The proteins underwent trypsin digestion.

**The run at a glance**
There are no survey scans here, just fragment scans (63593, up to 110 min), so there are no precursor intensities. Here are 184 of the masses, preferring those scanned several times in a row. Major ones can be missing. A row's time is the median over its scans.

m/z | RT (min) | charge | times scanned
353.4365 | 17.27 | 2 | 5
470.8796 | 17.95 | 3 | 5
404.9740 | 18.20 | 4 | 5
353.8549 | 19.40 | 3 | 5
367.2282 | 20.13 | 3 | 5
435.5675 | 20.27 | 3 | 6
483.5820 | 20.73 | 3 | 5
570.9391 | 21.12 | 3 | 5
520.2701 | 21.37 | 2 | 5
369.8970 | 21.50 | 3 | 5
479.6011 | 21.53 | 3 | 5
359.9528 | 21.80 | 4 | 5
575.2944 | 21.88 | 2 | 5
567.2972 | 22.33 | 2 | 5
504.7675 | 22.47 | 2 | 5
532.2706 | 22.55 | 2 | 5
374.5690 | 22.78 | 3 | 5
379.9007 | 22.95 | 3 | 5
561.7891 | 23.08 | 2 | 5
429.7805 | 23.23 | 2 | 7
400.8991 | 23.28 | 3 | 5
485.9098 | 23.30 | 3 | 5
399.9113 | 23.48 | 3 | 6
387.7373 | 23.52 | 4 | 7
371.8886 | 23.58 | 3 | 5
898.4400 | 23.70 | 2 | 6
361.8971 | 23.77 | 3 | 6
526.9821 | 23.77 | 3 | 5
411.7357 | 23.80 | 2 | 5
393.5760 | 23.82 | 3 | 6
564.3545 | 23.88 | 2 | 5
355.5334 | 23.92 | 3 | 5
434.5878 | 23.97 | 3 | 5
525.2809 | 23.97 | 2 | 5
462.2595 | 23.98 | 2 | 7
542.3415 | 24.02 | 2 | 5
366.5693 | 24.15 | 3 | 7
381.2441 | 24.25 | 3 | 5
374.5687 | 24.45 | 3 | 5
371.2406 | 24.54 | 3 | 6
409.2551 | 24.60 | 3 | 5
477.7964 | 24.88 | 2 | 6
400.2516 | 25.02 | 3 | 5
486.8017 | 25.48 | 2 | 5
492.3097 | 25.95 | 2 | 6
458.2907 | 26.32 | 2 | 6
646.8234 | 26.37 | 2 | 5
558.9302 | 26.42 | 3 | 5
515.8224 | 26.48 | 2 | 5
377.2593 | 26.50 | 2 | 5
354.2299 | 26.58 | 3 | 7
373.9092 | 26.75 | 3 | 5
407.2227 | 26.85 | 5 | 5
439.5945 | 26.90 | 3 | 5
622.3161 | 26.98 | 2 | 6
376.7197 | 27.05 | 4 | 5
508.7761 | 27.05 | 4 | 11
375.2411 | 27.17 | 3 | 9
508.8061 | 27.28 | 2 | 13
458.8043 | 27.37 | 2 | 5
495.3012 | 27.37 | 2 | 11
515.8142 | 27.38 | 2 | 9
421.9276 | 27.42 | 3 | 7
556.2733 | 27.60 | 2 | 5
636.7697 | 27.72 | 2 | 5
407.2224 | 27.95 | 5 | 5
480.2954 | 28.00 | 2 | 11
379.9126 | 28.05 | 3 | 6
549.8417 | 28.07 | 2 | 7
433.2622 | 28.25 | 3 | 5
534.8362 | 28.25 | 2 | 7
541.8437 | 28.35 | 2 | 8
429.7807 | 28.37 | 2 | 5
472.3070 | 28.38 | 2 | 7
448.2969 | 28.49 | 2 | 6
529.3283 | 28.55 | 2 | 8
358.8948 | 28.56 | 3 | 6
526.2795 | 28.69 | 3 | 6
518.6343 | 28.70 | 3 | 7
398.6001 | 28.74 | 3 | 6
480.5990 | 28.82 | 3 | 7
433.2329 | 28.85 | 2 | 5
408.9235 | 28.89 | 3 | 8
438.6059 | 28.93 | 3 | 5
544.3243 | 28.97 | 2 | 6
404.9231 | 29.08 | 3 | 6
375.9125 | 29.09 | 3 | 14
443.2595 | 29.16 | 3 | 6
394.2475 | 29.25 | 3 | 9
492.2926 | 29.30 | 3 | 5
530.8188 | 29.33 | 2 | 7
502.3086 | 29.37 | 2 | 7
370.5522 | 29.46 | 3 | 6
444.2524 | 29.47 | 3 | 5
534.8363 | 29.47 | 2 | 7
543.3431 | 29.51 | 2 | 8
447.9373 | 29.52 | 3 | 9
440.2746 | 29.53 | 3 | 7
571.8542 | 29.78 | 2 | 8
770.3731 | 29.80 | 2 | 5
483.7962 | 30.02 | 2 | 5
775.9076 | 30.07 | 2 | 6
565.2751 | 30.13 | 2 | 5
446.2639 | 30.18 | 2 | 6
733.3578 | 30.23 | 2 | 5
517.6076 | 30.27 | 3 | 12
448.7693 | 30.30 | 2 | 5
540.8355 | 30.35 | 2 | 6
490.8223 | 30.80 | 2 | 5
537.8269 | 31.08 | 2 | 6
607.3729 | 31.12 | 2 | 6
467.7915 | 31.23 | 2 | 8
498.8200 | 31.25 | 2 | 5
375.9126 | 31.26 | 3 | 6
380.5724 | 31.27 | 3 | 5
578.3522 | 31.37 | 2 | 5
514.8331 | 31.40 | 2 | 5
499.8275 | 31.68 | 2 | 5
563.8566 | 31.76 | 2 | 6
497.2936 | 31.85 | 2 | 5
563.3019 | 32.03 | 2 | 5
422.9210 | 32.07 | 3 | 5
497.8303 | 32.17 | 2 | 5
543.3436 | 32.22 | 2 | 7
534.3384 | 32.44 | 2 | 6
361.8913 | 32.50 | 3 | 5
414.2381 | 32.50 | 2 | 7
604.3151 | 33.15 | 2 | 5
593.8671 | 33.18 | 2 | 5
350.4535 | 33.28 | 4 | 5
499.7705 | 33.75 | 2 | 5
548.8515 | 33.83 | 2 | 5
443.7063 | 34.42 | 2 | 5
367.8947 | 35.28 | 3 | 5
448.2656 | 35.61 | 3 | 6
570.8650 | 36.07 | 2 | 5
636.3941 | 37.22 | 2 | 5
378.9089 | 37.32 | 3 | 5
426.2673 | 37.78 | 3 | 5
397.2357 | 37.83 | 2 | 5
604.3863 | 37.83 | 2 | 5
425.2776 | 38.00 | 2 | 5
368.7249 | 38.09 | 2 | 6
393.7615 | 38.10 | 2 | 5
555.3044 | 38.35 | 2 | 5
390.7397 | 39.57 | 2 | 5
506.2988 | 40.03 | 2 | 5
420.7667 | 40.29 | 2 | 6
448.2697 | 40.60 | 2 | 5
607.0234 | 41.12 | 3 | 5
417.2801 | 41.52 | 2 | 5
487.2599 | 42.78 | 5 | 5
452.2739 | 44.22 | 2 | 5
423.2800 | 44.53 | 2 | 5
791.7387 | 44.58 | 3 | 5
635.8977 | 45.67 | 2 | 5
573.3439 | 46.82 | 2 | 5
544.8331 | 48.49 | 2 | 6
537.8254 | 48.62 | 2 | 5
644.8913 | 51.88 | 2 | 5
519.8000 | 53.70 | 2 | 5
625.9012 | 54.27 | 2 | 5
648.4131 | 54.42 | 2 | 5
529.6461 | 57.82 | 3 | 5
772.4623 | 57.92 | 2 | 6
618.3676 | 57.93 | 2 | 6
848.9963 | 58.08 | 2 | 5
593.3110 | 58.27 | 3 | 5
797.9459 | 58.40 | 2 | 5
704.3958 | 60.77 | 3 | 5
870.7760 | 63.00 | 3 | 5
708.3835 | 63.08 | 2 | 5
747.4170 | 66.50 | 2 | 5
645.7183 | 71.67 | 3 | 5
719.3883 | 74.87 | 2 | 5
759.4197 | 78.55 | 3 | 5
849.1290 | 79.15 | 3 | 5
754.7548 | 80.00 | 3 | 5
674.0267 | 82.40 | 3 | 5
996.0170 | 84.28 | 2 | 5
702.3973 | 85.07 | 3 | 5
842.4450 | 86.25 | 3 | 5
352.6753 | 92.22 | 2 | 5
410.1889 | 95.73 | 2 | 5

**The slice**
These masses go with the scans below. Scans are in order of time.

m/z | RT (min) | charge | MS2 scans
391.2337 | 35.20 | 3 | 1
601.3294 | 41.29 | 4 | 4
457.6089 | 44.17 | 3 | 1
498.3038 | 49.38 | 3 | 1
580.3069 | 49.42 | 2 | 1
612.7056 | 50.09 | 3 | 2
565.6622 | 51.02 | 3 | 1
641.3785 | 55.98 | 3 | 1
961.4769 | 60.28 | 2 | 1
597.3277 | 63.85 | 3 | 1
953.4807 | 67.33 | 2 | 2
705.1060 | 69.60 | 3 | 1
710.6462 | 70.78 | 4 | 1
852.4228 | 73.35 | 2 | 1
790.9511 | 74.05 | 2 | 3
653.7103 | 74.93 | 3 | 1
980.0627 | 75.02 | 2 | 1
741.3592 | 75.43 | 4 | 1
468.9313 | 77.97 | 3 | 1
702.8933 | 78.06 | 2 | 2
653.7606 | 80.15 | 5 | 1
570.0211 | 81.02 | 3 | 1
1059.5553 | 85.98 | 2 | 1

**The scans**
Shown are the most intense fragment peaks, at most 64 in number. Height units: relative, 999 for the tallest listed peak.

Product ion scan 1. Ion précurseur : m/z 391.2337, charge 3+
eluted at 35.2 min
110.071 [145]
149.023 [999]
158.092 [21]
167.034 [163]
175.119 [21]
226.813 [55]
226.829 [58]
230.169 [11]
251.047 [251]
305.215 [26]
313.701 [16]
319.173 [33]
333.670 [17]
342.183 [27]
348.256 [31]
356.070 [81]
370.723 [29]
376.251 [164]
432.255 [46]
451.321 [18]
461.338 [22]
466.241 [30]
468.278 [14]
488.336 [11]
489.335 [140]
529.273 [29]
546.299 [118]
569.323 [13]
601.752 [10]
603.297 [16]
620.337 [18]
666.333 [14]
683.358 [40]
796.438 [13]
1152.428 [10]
Match: (+304.21)-AIHNLSGR
Confidence: 99%
Fragment assignments:
175.119	y1
319.173	y3
432.255	y4
546.299	y5
683.358	y6
342.183	y6++
796.438	y7
376.251	b1
489.335	b2
313.701	b3++
370.723	b4++
158.092	y1-NH3
529.273	y5-NH3
666.333	y6-NH3
333.670	y6-NH3++
348.256	a1
461.338	a2
110.071	H immonium
305.215	intact tag

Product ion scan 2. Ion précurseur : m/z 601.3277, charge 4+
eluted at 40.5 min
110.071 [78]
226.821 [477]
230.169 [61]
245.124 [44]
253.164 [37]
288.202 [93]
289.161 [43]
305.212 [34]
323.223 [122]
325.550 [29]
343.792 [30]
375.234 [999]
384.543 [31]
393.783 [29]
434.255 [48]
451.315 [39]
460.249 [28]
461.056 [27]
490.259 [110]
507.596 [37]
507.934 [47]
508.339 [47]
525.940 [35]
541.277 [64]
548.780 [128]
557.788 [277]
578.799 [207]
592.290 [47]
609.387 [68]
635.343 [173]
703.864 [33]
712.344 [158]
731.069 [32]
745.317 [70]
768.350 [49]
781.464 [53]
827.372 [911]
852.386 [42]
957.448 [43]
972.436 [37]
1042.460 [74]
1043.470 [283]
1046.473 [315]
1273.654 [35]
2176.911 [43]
Match: no confident match
Some peaks fit a peptide that may have been co-isolated: (+304.21)-EYDDIRS/2 at m/z 601.30, with y3 375.234, y4 490.259, b3 712.344, y6 768.350, b4 827.372

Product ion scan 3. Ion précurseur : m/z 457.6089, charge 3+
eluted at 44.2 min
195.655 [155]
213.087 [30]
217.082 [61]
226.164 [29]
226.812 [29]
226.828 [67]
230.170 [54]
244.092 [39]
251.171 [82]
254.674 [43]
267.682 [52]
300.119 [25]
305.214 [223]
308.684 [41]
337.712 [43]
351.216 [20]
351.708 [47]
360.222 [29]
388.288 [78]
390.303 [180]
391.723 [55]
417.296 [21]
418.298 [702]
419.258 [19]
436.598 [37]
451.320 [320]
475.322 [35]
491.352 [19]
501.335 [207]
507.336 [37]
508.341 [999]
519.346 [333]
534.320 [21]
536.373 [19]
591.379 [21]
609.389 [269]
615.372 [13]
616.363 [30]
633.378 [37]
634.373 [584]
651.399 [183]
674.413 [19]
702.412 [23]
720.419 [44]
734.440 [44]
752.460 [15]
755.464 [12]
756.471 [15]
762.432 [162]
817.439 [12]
Match: (+304.21)-ITDQTGK(+304.21)
Confidence: 95%
Fragment assignments:
451.320	y1
226.164	y1++
508.341	y2
254.674	y2++
609.389	y3
418.298	b1
519.346	b2
634.373	b3
762.432	b4
591.379	y3-H2O
720.419	y4-NH3
360.222	y4-H2O++
501.335	b2-H2O
616.363	b3-H2O
390.303	a1
491.352	a2
734.440	a4
217.082	int(TD)
244.092	int(DQ)
305.214	intact tag

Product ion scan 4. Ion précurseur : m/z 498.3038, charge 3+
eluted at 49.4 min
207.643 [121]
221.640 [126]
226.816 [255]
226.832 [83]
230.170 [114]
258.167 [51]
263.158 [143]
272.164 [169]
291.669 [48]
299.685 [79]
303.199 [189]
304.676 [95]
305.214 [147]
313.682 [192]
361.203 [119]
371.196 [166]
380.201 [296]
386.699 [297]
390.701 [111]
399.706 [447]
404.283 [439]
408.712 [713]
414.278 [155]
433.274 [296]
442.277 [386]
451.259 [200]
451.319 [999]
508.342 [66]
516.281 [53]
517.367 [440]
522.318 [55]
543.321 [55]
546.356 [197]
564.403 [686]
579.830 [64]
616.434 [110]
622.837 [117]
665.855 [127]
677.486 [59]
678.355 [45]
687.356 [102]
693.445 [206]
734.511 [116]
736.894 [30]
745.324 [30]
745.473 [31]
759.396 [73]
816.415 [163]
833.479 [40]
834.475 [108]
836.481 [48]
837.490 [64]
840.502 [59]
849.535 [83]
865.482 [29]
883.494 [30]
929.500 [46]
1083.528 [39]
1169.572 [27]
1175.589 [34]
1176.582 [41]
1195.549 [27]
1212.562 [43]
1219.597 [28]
Match: (+304.21)-HTTDGLLK(+304.21)
Confidence: 99%
Fragment assignments:
451.319	y1
564.403	y2
677.486	y3
734.511	y4
849.535	y5
442.277	b1
221.640	b1++
543.321	b2
272.164	b2++
759.396	b4
380.201	b4++
816.415	b5
408.712	b5++
929.500	b6
263.158	b2-H2O++
313.682	b3-H2O++
371.196	b4-H2O++
399.706	b5-H2O++
414.278	a1
305.214	intact tag

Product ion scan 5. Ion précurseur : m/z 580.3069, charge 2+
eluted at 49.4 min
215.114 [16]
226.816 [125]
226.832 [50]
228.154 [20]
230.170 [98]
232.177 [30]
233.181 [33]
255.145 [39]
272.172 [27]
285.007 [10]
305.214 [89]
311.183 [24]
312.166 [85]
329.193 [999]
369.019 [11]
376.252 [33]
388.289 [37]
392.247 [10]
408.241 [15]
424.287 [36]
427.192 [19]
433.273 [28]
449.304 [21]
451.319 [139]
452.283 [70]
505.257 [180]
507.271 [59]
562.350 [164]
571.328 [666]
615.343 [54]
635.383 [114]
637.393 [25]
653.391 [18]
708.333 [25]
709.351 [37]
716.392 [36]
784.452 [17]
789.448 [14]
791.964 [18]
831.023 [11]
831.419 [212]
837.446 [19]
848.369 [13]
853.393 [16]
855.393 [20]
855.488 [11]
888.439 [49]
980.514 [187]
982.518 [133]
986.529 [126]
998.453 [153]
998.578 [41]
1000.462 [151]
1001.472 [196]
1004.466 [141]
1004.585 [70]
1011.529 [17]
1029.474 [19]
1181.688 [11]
Match: (+304.21)-FYTDGPR
Confidence: 98%
Fragment assignments:
272.172	y2
329.193	y3
708.333	y6
452.283	b1
615.343	b2
716.392	b3
831.419	b4
888.439	b5
255.145	y2-NH3
311.183	y3-H2O
312.166	y3-NH3
427.192	y4-NH3
424.287	a1
305.214	intact tag

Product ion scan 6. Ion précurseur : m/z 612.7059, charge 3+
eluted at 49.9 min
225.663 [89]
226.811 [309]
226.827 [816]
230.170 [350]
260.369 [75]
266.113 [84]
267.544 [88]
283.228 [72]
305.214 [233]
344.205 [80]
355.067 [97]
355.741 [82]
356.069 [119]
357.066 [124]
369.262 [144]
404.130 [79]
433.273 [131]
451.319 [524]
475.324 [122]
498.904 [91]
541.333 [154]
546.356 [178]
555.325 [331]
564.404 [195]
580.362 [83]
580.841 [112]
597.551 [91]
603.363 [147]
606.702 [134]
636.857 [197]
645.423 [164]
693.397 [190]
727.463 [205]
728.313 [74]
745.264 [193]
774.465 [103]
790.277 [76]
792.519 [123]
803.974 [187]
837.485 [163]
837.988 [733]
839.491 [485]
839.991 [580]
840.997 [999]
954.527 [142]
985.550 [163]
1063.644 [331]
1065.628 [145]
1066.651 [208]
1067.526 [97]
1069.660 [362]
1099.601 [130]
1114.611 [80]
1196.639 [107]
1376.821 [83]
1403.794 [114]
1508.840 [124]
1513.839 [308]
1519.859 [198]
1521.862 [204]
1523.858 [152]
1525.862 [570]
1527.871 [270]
Match: (+304.21)-K(+304.21)NEEYLK(+304.21)
Confidence: 98%
Fragment assignments:
451.319	y1
564.404	y2
727.463	y3
985.550	y5
1099.601	y6
369.262	b1++
555.325	b4++
636.857	b5++
693.397	b6++
839.491	y4-NH3
606.702	precursor-H2O+++
305.214	intact tag

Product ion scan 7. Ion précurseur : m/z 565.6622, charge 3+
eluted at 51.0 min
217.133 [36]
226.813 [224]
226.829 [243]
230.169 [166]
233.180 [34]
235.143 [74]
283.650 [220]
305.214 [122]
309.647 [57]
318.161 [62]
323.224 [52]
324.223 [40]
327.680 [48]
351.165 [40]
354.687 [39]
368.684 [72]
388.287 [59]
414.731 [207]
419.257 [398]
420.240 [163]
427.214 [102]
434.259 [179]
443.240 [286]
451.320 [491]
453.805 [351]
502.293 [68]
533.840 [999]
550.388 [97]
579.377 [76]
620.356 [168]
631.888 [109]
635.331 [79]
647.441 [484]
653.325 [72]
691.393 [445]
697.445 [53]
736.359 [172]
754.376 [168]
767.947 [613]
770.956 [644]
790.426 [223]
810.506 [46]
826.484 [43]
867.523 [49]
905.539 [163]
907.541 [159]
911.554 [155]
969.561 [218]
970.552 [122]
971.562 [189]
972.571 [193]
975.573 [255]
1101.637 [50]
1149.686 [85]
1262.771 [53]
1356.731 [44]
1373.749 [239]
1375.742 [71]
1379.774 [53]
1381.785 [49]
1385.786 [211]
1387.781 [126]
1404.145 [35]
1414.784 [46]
Match: (+304.21)-DSLAHGYPVK(+304.21)
Confidence: 99%
Fragment assignments:
451.320	y1
550.388	y2
647.441	y3
324.223	y3++
810.506	y4
867.523	y5
420.240	b1
620.356	b3
691.393	b4
414.731	b5++
443.240	b6++
305.214	intact tag

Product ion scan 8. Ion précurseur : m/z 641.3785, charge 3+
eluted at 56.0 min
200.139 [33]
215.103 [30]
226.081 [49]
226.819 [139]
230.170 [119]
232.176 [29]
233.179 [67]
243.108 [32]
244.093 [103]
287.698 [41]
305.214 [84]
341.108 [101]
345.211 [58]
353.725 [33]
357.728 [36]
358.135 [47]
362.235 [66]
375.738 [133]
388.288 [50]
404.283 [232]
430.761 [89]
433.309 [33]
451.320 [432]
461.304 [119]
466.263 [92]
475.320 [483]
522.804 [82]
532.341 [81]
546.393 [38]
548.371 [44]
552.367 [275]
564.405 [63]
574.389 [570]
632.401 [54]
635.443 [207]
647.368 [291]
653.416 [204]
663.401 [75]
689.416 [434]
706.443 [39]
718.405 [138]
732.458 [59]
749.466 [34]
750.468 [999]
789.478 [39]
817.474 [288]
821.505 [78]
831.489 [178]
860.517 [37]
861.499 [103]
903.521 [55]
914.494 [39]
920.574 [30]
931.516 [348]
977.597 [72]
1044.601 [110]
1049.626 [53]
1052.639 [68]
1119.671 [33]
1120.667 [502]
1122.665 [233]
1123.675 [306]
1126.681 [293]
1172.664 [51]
Match: (+304.21)-VAVDQNLQPTTK(+304.21)
Confidence: 99%
Fragment assignments:
451.320	y1
552.367	y2
653.416	y3
750.468	y4
375.738	y4++
404.283	b1
475.320	b2
574.389	b3
689.416	b4
817.474	b5
931.516	b6
1044.601	b7
1172.664	b8
433.309	y1-H2O
732.458	y4-H2O
860.517	y5-H2O
861.499	y5-NH3
430.761	y5-H2O++
914.494	b6-NH3
546.393	a3
789.478	a5
903.521	a6
215.103	int(VD)
243.108	int(QN)
244.093	int(DQ)
358.135	int(DQN)
305.214	intact tag

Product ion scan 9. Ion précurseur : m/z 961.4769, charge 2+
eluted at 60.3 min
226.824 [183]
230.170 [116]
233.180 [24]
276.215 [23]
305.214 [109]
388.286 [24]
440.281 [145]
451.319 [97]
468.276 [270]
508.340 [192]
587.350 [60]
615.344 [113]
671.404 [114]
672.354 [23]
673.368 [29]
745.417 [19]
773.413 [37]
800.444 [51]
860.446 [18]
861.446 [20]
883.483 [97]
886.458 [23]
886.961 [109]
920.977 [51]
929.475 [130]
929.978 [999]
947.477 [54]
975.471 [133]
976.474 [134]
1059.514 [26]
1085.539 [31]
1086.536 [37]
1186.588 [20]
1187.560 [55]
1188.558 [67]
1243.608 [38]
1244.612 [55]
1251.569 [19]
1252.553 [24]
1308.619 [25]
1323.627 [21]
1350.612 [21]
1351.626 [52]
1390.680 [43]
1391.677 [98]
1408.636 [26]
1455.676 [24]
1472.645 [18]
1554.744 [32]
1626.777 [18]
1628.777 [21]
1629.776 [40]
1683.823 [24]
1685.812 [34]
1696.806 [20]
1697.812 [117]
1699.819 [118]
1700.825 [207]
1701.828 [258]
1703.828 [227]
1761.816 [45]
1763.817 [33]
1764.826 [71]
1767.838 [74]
Match: (+304.21)-YFGTSDM(+15.99)EYGK(+304.21)
Confidence: 99%
Fragment assignments:
451.319	y1
508.340	y2
671.404	y3
800.444	y4
947.477	y5
468.276	b1
615.344	b2
773.413	b4
860.446	b5
975.471	b6
883.483	y5-CH4SO
929.475	y5-H2O
1085.539	y7-CH4SO
1186.588	y8-CH4SO
1243.608	y9-CH4SO
1390.680	y10-CH4SO
1350.612	b9-CH4SO
440.281	a1
587.350	a2
745.417	a4
305.214	intact tag
861.446	b5 isotope
976.474	b6 isotope
1086.536	y7-CH4SO isotope
1244.612	y9-CH4SO isotope

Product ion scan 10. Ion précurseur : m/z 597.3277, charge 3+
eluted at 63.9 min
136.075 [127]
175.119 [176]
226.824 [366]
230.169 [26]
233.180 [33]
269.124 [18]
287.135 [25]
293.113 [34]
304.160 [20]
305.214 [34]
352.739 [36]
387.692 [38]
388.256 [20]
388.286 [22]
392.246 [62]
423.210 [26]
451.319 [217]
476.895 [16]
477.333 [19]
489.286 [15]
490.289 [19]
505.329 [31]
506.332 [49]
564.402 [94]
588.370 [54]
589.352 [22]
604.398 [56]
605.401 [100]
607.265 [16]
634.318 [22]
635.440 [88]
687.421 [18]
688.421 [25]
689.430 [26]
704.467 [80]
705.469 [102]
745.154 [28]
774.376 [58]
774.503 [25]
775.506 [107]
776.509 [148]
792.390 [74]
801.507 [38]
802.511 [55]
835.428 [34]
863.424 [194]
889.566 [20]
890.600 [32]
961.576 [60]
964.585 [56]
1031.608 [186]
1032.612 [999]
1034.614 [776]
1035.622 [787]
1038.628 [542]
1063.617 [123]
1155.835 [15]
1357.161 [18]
Match: unknown

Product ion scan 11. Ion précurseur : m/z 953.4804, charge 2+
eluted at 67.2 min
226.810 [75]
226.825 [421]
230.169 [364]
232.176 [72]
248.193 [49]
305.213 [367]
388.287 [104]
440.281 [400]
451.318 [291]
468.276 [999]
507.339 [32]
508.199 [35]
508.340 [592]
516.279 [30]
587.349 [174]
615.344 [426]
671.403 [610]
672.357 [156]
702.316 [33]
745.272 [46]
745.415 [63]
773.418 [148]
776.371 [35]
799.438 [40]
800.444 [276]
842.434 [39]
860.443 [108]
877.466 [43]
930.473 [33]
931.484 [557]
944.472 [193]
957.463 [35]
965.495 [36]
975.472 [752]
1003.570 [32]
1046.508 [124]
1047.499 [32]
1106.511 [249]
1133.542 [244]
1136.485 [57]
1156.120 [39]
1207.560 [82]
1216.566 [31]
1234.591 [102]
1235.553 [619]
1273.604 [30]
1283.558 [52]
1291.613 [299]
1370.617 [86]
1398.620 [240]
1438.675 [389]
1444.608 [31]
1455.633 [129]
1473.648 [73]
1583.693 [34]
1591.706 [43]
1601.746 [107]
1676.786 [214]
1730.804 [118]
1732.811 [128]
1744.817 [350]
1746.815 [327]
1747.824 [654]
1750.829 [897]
Against scan 9, this peptide measures about 15.99 Da lighter. Shared peaks include scan 9's b2, b4, b5, b6, y1, y2, y3 and y4. Shifted by that mass: scan 9's y5 to 931.484.
Match: (+304.21)-YFGTSDMEYGK(+304.21)
Confidence: 99%
Fragment assignments:
451.318	y1
508.340	y2
671.403	y3
800.444	y4
931.484	y5
1046.508	y6
1133.542	y7
1234.591	y8
1291.613	y9
1438.675	y10
468.276	b1
615.344	b2
773.418	b4
860.443	b5
975.472	b6
1106.511	b7
1235.553	b8
1398.620	b9
1455.633	b10
1273.604	y9-H2O
842.434	b5-H2O
957.463	b6-H2O
440.281	a1
587.349	a2
745.415	a4
1207.560	a8
1370.617	a9
944.472	precursor-H2O++
305.213	intact tag

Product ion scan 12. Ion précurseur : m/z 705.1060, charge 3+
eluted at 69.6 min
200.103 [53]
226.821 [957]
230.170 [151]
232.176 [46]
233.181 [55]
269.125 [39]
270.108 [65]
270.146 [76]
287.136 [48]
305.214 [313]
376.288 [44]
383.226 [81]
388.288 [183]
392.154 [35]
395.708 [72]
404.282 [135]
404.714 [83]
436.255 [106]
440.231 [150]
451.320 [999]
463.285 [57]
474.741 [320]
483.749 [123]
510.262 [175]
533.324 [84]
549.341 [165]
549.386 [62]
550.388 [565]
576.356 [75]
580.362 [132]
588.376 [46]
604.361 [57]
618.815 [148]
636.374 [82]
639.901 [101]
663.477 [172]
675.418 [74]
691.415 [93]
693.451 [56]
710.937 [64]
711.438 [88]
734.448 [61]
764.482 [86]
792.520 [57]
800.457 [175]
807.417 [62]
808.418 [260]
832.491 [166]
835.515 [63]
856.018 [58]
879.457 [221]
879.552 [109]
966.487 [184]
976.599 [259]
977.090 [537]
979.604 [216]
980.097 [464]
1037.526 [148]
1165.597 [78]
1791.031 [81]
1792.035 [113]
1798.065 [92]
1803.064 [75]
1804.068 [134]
Match: (+304.21)-VELK(+304.21)AEAALEK(+304.21)
Confidence: 99%
Fragment assignments:
451.320	y1
580.362	y2
693.451	y3
764.482	y4
835.515	y5
734.448	y8++
404.282	b1
533.324	b2
639.901	b6++
675.418	b7++
710.937	b8++
376.288	a1
305.214	intact tag
711.438	b8++ isotope
Apparently also in the isolation window: (+304.21)-MLSGDASAQASELVK(+304.21)/3 at m/z 705.72, with b2 549.341, y2 550.388, b3 636.374, b5 808.418, b6 879.457, y5 879.552, b7 966.487, b8 1037.526

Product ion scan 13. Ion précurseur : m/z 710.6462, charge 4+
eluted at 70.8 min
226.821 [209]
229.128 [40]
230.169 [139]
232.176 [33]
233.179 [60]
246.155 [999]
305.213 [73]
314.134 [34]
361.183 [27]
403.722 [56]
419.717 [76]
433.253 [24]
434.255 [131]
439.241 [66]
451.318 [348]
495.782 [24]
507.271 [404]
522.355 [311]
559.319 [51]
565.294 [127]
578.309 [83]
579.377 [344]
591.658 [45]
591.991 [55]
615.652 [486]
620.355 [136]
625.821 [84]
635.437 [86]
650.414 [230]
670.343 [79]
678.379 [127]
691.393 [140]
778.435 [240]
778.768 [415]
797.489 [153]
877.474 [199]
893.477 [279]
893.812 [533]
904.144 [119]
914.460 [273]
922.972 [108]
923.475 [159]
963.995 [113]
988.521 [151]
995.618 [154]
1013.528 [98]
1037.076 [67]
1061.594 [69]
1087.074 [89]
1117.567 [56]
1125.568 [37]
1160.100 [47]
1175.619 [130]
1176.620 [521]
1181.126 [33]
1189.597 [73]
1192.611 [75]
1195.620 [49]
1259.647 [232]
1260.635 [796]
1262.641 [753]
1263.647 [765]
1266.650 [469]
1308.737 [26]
Match: (+304.21)-SDLMPIREERPTDVVFAGAK(+304.21)
Confidence: 99%
Fragment assignments:
451.318	y1
522.355	y2
579.377	y3
650.414	y4
797.489	y5
995.618	y7
1308.737	y10
778.435	y18+++
507.271	b2
620.355	b3
559.319	b7++
922.972	b13++
615.652	b13+++
914.460	b13-NH3++
963.995	b14-NH3++
1013.528	b15-NH3++
314.134	int(PTD)
305.213	intact tag
778.768	y18+++ isotope
923.475	b13++ isotope
Apparently also in the isolation window: (+304.21)-EMIQALADAR/2 at m/z 711.39, with y2 246.155, y3 361.183, b2 565.294, b3 678.379, b5 877.474, y9 988.521, b7 1061.594, b8 1176.620

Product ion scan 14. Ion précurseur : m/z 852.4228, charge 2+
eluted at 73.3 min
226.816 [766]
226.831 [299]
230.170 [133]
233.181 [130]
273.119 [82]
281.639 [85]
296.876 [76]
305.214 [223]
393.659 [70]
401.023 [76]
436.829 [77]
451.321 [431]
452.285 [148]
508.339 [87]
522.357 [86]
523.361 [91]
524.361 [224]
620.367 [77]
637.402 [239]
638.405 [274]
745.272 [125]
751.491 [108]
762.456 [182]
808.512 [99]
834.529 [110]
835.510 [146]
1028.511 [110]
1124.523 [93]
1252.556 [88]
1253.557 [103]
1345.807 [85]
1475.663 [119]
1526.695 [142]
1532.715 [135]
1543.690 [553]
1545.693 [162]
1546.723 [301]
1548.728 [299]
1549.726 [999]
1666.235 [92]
Match: no peptide assigned

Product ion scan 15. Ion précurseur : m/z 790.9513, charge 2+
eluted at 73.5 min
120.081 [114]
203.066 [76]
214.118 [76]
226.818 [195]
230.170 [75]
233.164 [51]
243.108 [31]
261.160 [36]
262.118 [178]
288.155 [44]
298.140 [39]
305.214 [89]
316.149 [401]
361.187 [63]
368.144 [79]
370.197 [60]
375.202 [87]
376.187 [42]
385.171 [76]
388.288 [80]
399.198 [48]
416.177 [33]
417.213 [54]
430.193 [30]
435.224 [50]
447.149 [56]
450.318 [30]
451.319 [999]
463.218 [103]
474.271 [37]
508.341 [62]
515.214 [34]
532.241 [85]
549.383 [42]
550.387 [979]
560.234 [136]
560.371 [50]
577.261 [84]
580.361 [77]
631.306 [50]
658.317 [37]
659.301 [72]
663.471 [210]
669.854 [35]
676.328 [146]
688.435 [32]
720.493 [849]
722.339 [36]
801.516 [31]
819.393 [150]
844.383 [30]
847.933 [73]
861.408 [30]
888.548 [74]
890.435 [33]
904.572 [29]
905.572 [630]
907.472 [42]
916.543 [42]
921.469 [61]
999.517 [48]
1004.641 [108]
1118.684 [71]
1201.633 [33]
Match: SDLFNVNAGIVK(+304.21)
Confidence: 99%
Fragment assignments:
451.319	y1
550.387	y2
663.471	y3
720.493	y4
905.572	y6
1004.641	y7
1118.684	y8
203.066	b2
316.149	b3
463.218	b4
577.261	b5
676.328	b6
861.408	b8
888.548	y6-NH3
298.140	b3-H2O
560.234	b5-NH3
658.317	b6-H2O
659.301	b6-NH3
844.383	b8-NH3
288.155	a3
435.224	a4
214.118	int(NV)
233.164	int(LF-CO)
243.108	int(NAG)
261.160	int(LF)
262.118	int(FN)
361.187	int(FNV)
375.202	int(LFN)
376.187	int(DLF)
399.198	int(NVNA)
474.271	int(LFNV)
120.081	F immonium
305.214	intact tag

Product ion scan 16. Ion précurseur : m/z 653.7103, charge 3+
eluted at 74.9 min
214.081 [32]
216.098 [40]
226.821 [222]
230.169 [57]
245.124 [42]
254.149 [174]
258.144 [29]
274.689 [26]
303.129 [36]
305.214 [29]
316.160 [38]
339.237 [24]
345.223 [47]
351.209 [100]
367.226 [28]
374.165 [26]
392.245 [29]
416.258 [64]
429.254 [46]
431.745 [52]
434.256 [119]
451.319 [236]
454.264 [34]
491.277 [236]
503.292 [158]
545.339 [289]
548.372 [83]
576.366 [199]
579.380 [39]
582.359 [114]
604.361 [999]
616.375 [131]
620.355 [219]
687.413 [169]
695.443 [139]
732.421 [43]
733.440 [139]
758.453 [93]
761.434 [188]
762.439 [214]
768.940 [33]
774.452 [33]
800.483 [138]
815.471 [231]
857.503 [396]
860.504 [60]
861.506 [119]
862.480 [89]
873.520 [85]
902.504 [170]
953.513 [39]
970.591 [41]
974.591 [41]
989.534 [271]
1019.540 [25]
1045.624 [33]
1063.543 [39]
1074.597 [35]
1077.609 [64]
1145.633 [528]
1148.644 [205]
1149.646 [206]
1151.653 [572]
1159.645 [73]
Match: (+304.21)-EGIPVGISSGAAISAGLR
Confidence: 99%
Fragment assignments:
345.223	y3
416.258	y4
503.292	y5
616.375	y6
687.413	y7
758.453	y8
815.471	y9
902.504	y10
989.534	y11
1159.645	y13
434.256	b1
491.277	b2
604.361	b3
800.483	b5
857.503	b6
970.591	b7
576.366	a3
216.098	int(SGA)
254.149	int(PVG)
258.144	int(GIS)
303.129	int(SSGA)
454.264	int(PVGIS)
305.214	intact tag

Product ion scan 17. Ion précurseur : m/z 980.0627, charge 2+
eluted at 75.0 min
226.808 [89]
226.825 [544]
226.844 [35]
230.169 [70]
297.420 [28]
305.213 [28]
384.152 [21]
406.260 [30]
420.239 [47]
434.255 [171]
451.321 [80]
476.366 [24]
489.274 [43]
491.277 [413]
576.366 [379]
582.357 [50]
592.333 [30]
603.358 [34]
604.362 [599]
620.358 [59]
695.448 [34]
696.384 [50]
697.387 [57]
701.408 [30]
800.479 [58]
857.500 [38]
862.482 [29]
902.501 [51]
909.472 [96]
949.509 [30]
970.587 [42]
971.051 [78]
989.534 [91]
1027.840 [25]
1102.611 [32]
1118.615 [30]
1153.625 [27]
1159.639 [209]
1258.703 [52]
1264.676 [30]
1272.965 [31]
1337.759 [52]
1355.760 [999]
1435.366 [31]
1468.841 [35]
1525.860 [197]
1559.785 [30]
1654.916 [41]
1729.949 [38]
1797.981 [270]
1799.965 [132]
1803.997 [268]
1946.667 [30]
Same neutral mass as scan 16, in a different charge state and at about the same time. Recurring here: scan 16's b2, b3, b5, b6, b7, y10, y11 and y13.
Match: (+304.21)-EGIPVGISSGAAISAGLR
Confidence: 90%
Fragment assignments:
902.501	y10
989.534	y11
1102.611	y12
1159.639	y13
1258.703	y14
1355.760	y15
1468.841	y16
1525.860	y17
434.255	b1
491.277	b2
604.362	b3
701.408	b4
800.479	b5
857.500	b6
970.587	b7
1337.759	y15-H2O
406.260	a1
576.366	a3
971.051	precursor-H2O++
305.213	intact tag

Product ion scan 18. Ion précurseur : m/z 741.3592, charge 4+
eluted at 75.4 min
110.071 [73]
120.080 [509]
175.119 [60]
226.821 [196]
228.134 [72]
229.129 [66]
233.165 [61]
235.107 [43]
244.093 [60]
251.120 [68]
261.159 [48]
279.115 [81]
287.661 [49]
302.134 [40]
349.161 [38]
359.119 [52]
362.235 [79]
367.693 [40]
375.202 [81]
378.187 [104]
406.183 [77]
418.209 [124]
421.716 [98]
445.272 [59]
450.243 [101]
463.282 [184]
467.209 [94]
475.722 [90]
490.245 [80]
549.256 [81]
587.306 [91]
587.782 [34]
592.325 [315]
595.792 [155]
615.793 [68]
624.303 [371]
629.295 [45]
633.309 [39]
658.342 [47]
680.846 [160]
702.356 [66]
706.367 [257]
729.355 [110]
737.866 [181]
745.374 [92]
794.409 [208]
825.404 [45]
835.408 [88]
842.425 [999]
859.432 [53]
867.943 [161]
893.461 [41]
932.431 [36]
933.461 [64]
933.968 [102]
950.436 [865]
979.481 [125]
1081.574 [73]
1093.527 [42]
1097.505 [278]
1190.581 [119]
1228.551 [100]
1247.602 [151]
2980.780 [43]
Match: (+304.21)-GTENEDFMFLNLGPNHPSAHGAFR
Confidence: 99%
Fragment assignments:
175.119	y1
450.243	y4
587.306	y5
658.342	y6
745.374	y7
842.425	y8
421.716	y8++
979.481	y9
490.245	y9++
1093.527	y10
1190.581	y11
595.792	y11++
1247.602	y12
624.303	y12++
680.846	y13++
737.866	y14++
794.409	y15++
867.943	y16++
933.461	y17++
362.235	b1
463.282	b2
592.325	b3
706.367	b4
835.408	b5
950.436	b6
1097.505	b7
1228.551	b8
825.404	y8-NH3
615.793	y12-NH3++
729.355	y14-NH3++
859.432	y16-NH3++
445.272	b2-H2O
932.431	b6-H2O
228.134	int(LN)
233.165	int(FL-CO)
244.093	int(EN)
251.120	int(FM-CO)
261.159	int(FL)
279.115	int(FM)
349.161	int(PNH)
359.119	int(NED)
375.202	int(FLN)
406.183	int(GPNH)
110.071	H immonium
120.080	F immonium
933.968	y17++ isotope

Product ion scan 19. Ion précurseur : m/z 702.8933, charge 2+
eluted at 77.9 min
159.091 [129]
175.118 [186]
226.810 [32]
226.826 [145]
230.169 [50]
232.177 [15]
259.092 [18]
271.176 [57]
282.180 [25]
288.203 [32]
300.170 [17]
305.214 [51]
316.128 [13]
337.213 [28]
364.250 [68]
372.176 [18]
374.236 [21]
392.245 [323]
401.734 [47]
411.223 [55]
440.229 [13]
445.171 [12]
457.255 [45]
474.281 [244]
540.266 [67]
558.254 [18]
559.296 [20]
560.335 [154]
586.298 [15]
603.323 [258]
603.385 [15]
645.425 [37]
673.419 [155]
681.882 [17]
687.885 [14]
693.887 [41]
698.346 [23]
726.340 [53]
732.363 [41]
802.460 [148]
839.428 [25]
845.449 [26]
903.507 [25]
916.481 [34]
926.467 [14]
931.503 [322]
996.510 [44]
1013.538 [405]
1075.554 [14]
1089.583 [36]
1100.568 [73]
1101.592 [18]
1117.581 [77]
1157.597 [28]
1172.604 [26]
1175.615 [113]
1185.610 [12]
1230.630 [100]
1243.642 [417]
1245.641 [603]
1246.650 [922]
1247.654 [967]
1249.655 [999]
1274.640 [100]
Match: (+304.21)-SPAIEEWLR
Confidence: 99%
Fragment assignments:
175.118	y1
288.203	y2
474.281	y3
603.323	y4
732.363	y5
845.449	y6
916.481	y7
1013.538	y8
392.245	b1
560.335	b3
673.419	b4
802.460	b5
931.503	b6
1117.581	b7
271.176	y2-NH3
457.255	y3-NH3
586.298	y4-NH3
996.510	y8-NH3
364.250	a1
645.425	a4
903.507	a6
1089.583	a7
693.887	precursor-H2O++
282.180	int(PAI)
372.176	int(IEE)
411.223	int(PAIE)
445.171	int(EEW)
540.266	int(PAIEE)
558.254	int(IEEW)
726.340	int(PAIEEW)
159.091	W immonium
305.214	intact tag

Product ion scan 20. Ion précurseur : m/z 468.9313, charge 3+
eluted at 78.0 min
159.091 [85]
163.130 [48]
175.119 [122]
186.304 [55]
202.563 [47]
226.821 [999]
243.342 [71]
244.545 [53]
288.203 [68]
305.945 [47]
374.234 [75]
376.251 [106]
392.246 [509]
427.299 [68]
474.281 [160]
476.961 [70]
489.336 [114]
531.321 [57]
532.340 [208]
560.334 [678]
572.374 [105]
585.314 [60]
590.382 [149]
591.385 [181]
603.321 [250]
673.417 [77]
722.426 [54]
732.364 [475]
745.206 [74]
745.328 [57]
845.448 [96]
Same neutral mass as scan 19, in a different charge state and at about the same time. Shared peaks include scan 19's b3, b4, y1, y2, y3, y4, y5 and y6.
Match: (+304.21)-SPAIEEWLR
Confidence: 99%
Fragment assignments:
175.119	y1
288.203	y2
474.281	y3
603.321	y4
732.364	y5
845.448	y6
392.246	b1
560.334	b3
673.417	b4
585.314	y4-H2O
532.340	a3
159.091	W immonium

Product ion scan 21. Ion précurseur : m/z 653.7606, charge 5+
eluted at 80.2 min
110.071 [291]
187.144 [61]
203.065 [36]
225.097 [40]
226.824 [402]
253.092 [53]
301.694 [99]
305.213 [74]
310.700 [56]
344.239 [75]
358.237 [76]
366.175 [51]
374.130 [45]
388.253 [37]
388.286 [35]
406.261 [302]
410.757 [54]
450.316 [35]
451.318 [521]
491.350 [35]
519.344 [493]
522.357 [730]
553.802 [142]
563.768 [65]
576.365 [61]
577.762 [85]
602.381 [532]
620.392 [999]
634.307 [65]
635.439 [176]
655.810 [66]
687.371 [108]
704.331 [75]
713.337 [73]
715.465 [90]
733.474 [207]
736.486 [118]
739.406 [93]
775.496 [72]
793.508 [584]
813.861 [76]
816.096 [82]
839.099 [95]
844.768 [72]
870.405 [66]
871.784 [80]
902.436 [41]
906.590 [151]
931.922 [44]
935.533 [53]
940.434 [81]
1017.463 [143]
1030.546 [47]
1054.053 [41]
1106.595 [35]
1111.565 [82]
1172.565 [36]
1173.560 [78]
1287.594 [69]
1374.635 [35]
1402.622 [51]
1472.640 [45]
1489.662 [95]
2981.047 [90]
Match: (+304.21)-TLTISDNGVGMTRDEVIDHLGTIAK(+304.21)
Confidence: 99%
Fragment assignments:
451.318	y1
522.357	y2
635.439	y3
736.486	y4
793.508	y5
906.590	y6
687.371	y16+++
739.406	y18+++
844.768	y21+++
406.261	b1
519.344	b2
620.392	b3
733.474	b4
935.533	b6
1106.595	b8
1054.053	b17++
1111.565	b18++
775.496	y5-H2O
388.253	y5-H2O++
602.381	b3-H2O
715.465	b4-H2O
491.350	a2
203.065	int(SD)
225.097	int(DH-CO)
253.092	int(DH)
366.175	int(IDH)
374.130	int(SDNG)
110.071	H immonium
305.213	intact tag

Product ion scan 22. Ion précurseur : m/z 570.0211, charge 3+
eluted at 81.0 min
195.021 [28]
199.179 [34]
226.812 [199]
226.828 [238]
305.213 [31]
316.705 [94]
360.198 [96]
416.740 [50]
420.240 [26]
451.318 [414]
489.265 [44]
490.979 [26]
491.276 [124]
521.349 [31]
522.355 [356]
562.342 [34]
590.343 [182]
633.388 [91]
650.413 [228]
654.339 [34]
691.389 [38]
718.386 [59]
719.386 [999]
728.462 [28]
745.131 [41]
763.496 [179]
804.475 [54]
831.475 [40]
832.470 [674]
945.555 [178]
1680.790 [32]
Match: (+304.21)-DAVEIIIQAK(+304.21)
Confidence: 99%
Fragment assignments:
451.318	y1
522.355	y2
650.413	y3
763.496	y4
420.240	b1
491.276	b2
590.343	b3
719.386	b4
832.470	b5
945.555	b6
633.388	y3-NH3
691.389	a4
804.475	a5
305.213	intact tag

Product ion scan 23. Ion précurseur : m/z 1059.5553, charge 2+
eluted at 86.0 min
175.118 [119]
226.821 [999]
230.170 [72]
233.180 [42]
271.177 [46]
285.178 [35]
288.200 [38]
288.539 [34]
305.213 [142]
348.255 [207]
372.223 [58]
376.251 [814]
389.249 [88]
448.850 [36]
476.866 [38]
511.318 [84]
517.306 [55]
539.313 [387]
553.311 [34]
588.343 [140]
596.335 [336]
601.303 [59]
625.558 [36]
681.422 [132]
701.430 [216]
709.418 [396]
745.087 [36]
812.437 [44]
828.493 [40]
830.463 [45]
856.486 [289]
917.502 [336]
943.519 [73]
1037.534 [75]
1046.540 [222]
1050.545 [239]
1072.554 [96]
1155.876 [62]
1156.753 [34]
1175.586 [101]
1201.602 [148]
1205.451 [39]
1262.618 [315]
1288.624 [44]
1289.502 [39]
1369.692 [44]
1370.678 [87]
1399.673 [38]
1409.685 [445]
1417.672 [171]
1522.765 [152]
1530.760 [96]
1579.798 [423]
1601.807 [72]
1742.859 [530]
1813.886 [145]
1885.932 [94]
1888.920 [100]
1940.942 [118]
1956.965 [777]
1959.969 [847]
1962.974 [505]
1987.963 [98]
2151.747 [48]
Match: (+304.21)-AYGLFSEESELAQTLR
Confidence: 99%
Fragment assignments:
175.118	y1
288.200	y2
389.249	y3
517.306	y4
588.343	y5
701.430	y6
830.463	y7
917.502	y8
1046.540	y9
1175.586	y10
1262.618	y11
1409.685	y12
1522.765	y13
1579.798	y14
1742.859	y15
376.251	b1
539.313	b2
596.335	b3
709.418	b4
856.486	b5
943.519	b6
1072.554	b7
1201.602	b8
1288.624	b9
1417.672	b10
1530.760	b11
1601.807	b12
271.177	y2-NH3
372.223	y3-NH3
1399.673	b10-H2O
1813.886	b14-NH3
348.255	a1
511.318	a2
681.422	a4
828.493	a5
1050.545	precursor-H2O++
305.213	intact tag

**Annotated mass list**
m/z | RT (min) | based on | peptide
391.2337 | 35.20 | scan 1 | (+304.21)-AIHNLSGR
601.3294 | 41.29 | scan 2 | no label
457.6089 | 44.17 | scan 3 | (+304.21)-ITDQTGK(+304.21)
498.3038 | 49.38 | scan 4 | (+304.21)-HTTDGLLK(+304.21)
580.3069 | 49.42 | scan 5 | (+304.21)-FYTDGPR
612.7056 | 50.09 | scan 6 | (+304.21)-K(+304.21)NEEYLK(+304.21)
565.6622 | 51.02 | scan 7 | (+304.21)-DSLAHGYPVK(+304.21)
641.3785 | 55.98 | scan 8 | (+304.21)-VAVDQNLQPTTK(+304.21)
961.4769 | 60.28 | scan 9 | (+304.21)-YFGTSDM(+15.99)EYGK(+304.21)
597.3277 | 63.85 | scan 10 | no label
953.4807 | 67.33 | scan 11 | (+304.21)-YFGTSDMEYGK(+304.21)
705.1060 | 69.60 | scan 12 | (+304.21)-VELK(+304.21)AEAALEK(+304.21)
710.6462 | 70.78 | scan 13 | (+304.21)-SDLMPIREERPTDVVFAGAK(+304.21)
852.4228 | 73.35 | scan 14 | no label
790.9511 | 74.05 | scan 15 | SDLFNVNAGIVK(+304.21)
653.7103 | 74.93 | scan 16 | (+304.21)-EGIPVGISSGAAISAGLR
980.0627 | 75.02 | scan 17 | (+304.21)-EGIPVGISSGAAISAGLR
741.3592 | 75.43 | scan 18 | (+304.21)-GTENEDFMFLNLGPNHPSAHGAFR
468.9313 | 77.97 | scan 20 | (+304.21)-SPAIEEWLR
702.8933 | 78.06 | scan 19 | (+304.21)-SPAIEEWLR
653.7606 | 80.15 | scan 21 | (+304.21)-TLTISDNGVGMTRDEVIDHLGTIAK(+304.21)
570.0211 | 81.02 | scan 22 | (+304.21)-DAVEIIIQAK(+304.21)
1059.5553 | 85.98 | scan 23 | (+304.21)-AYGLFSEESELAQTLR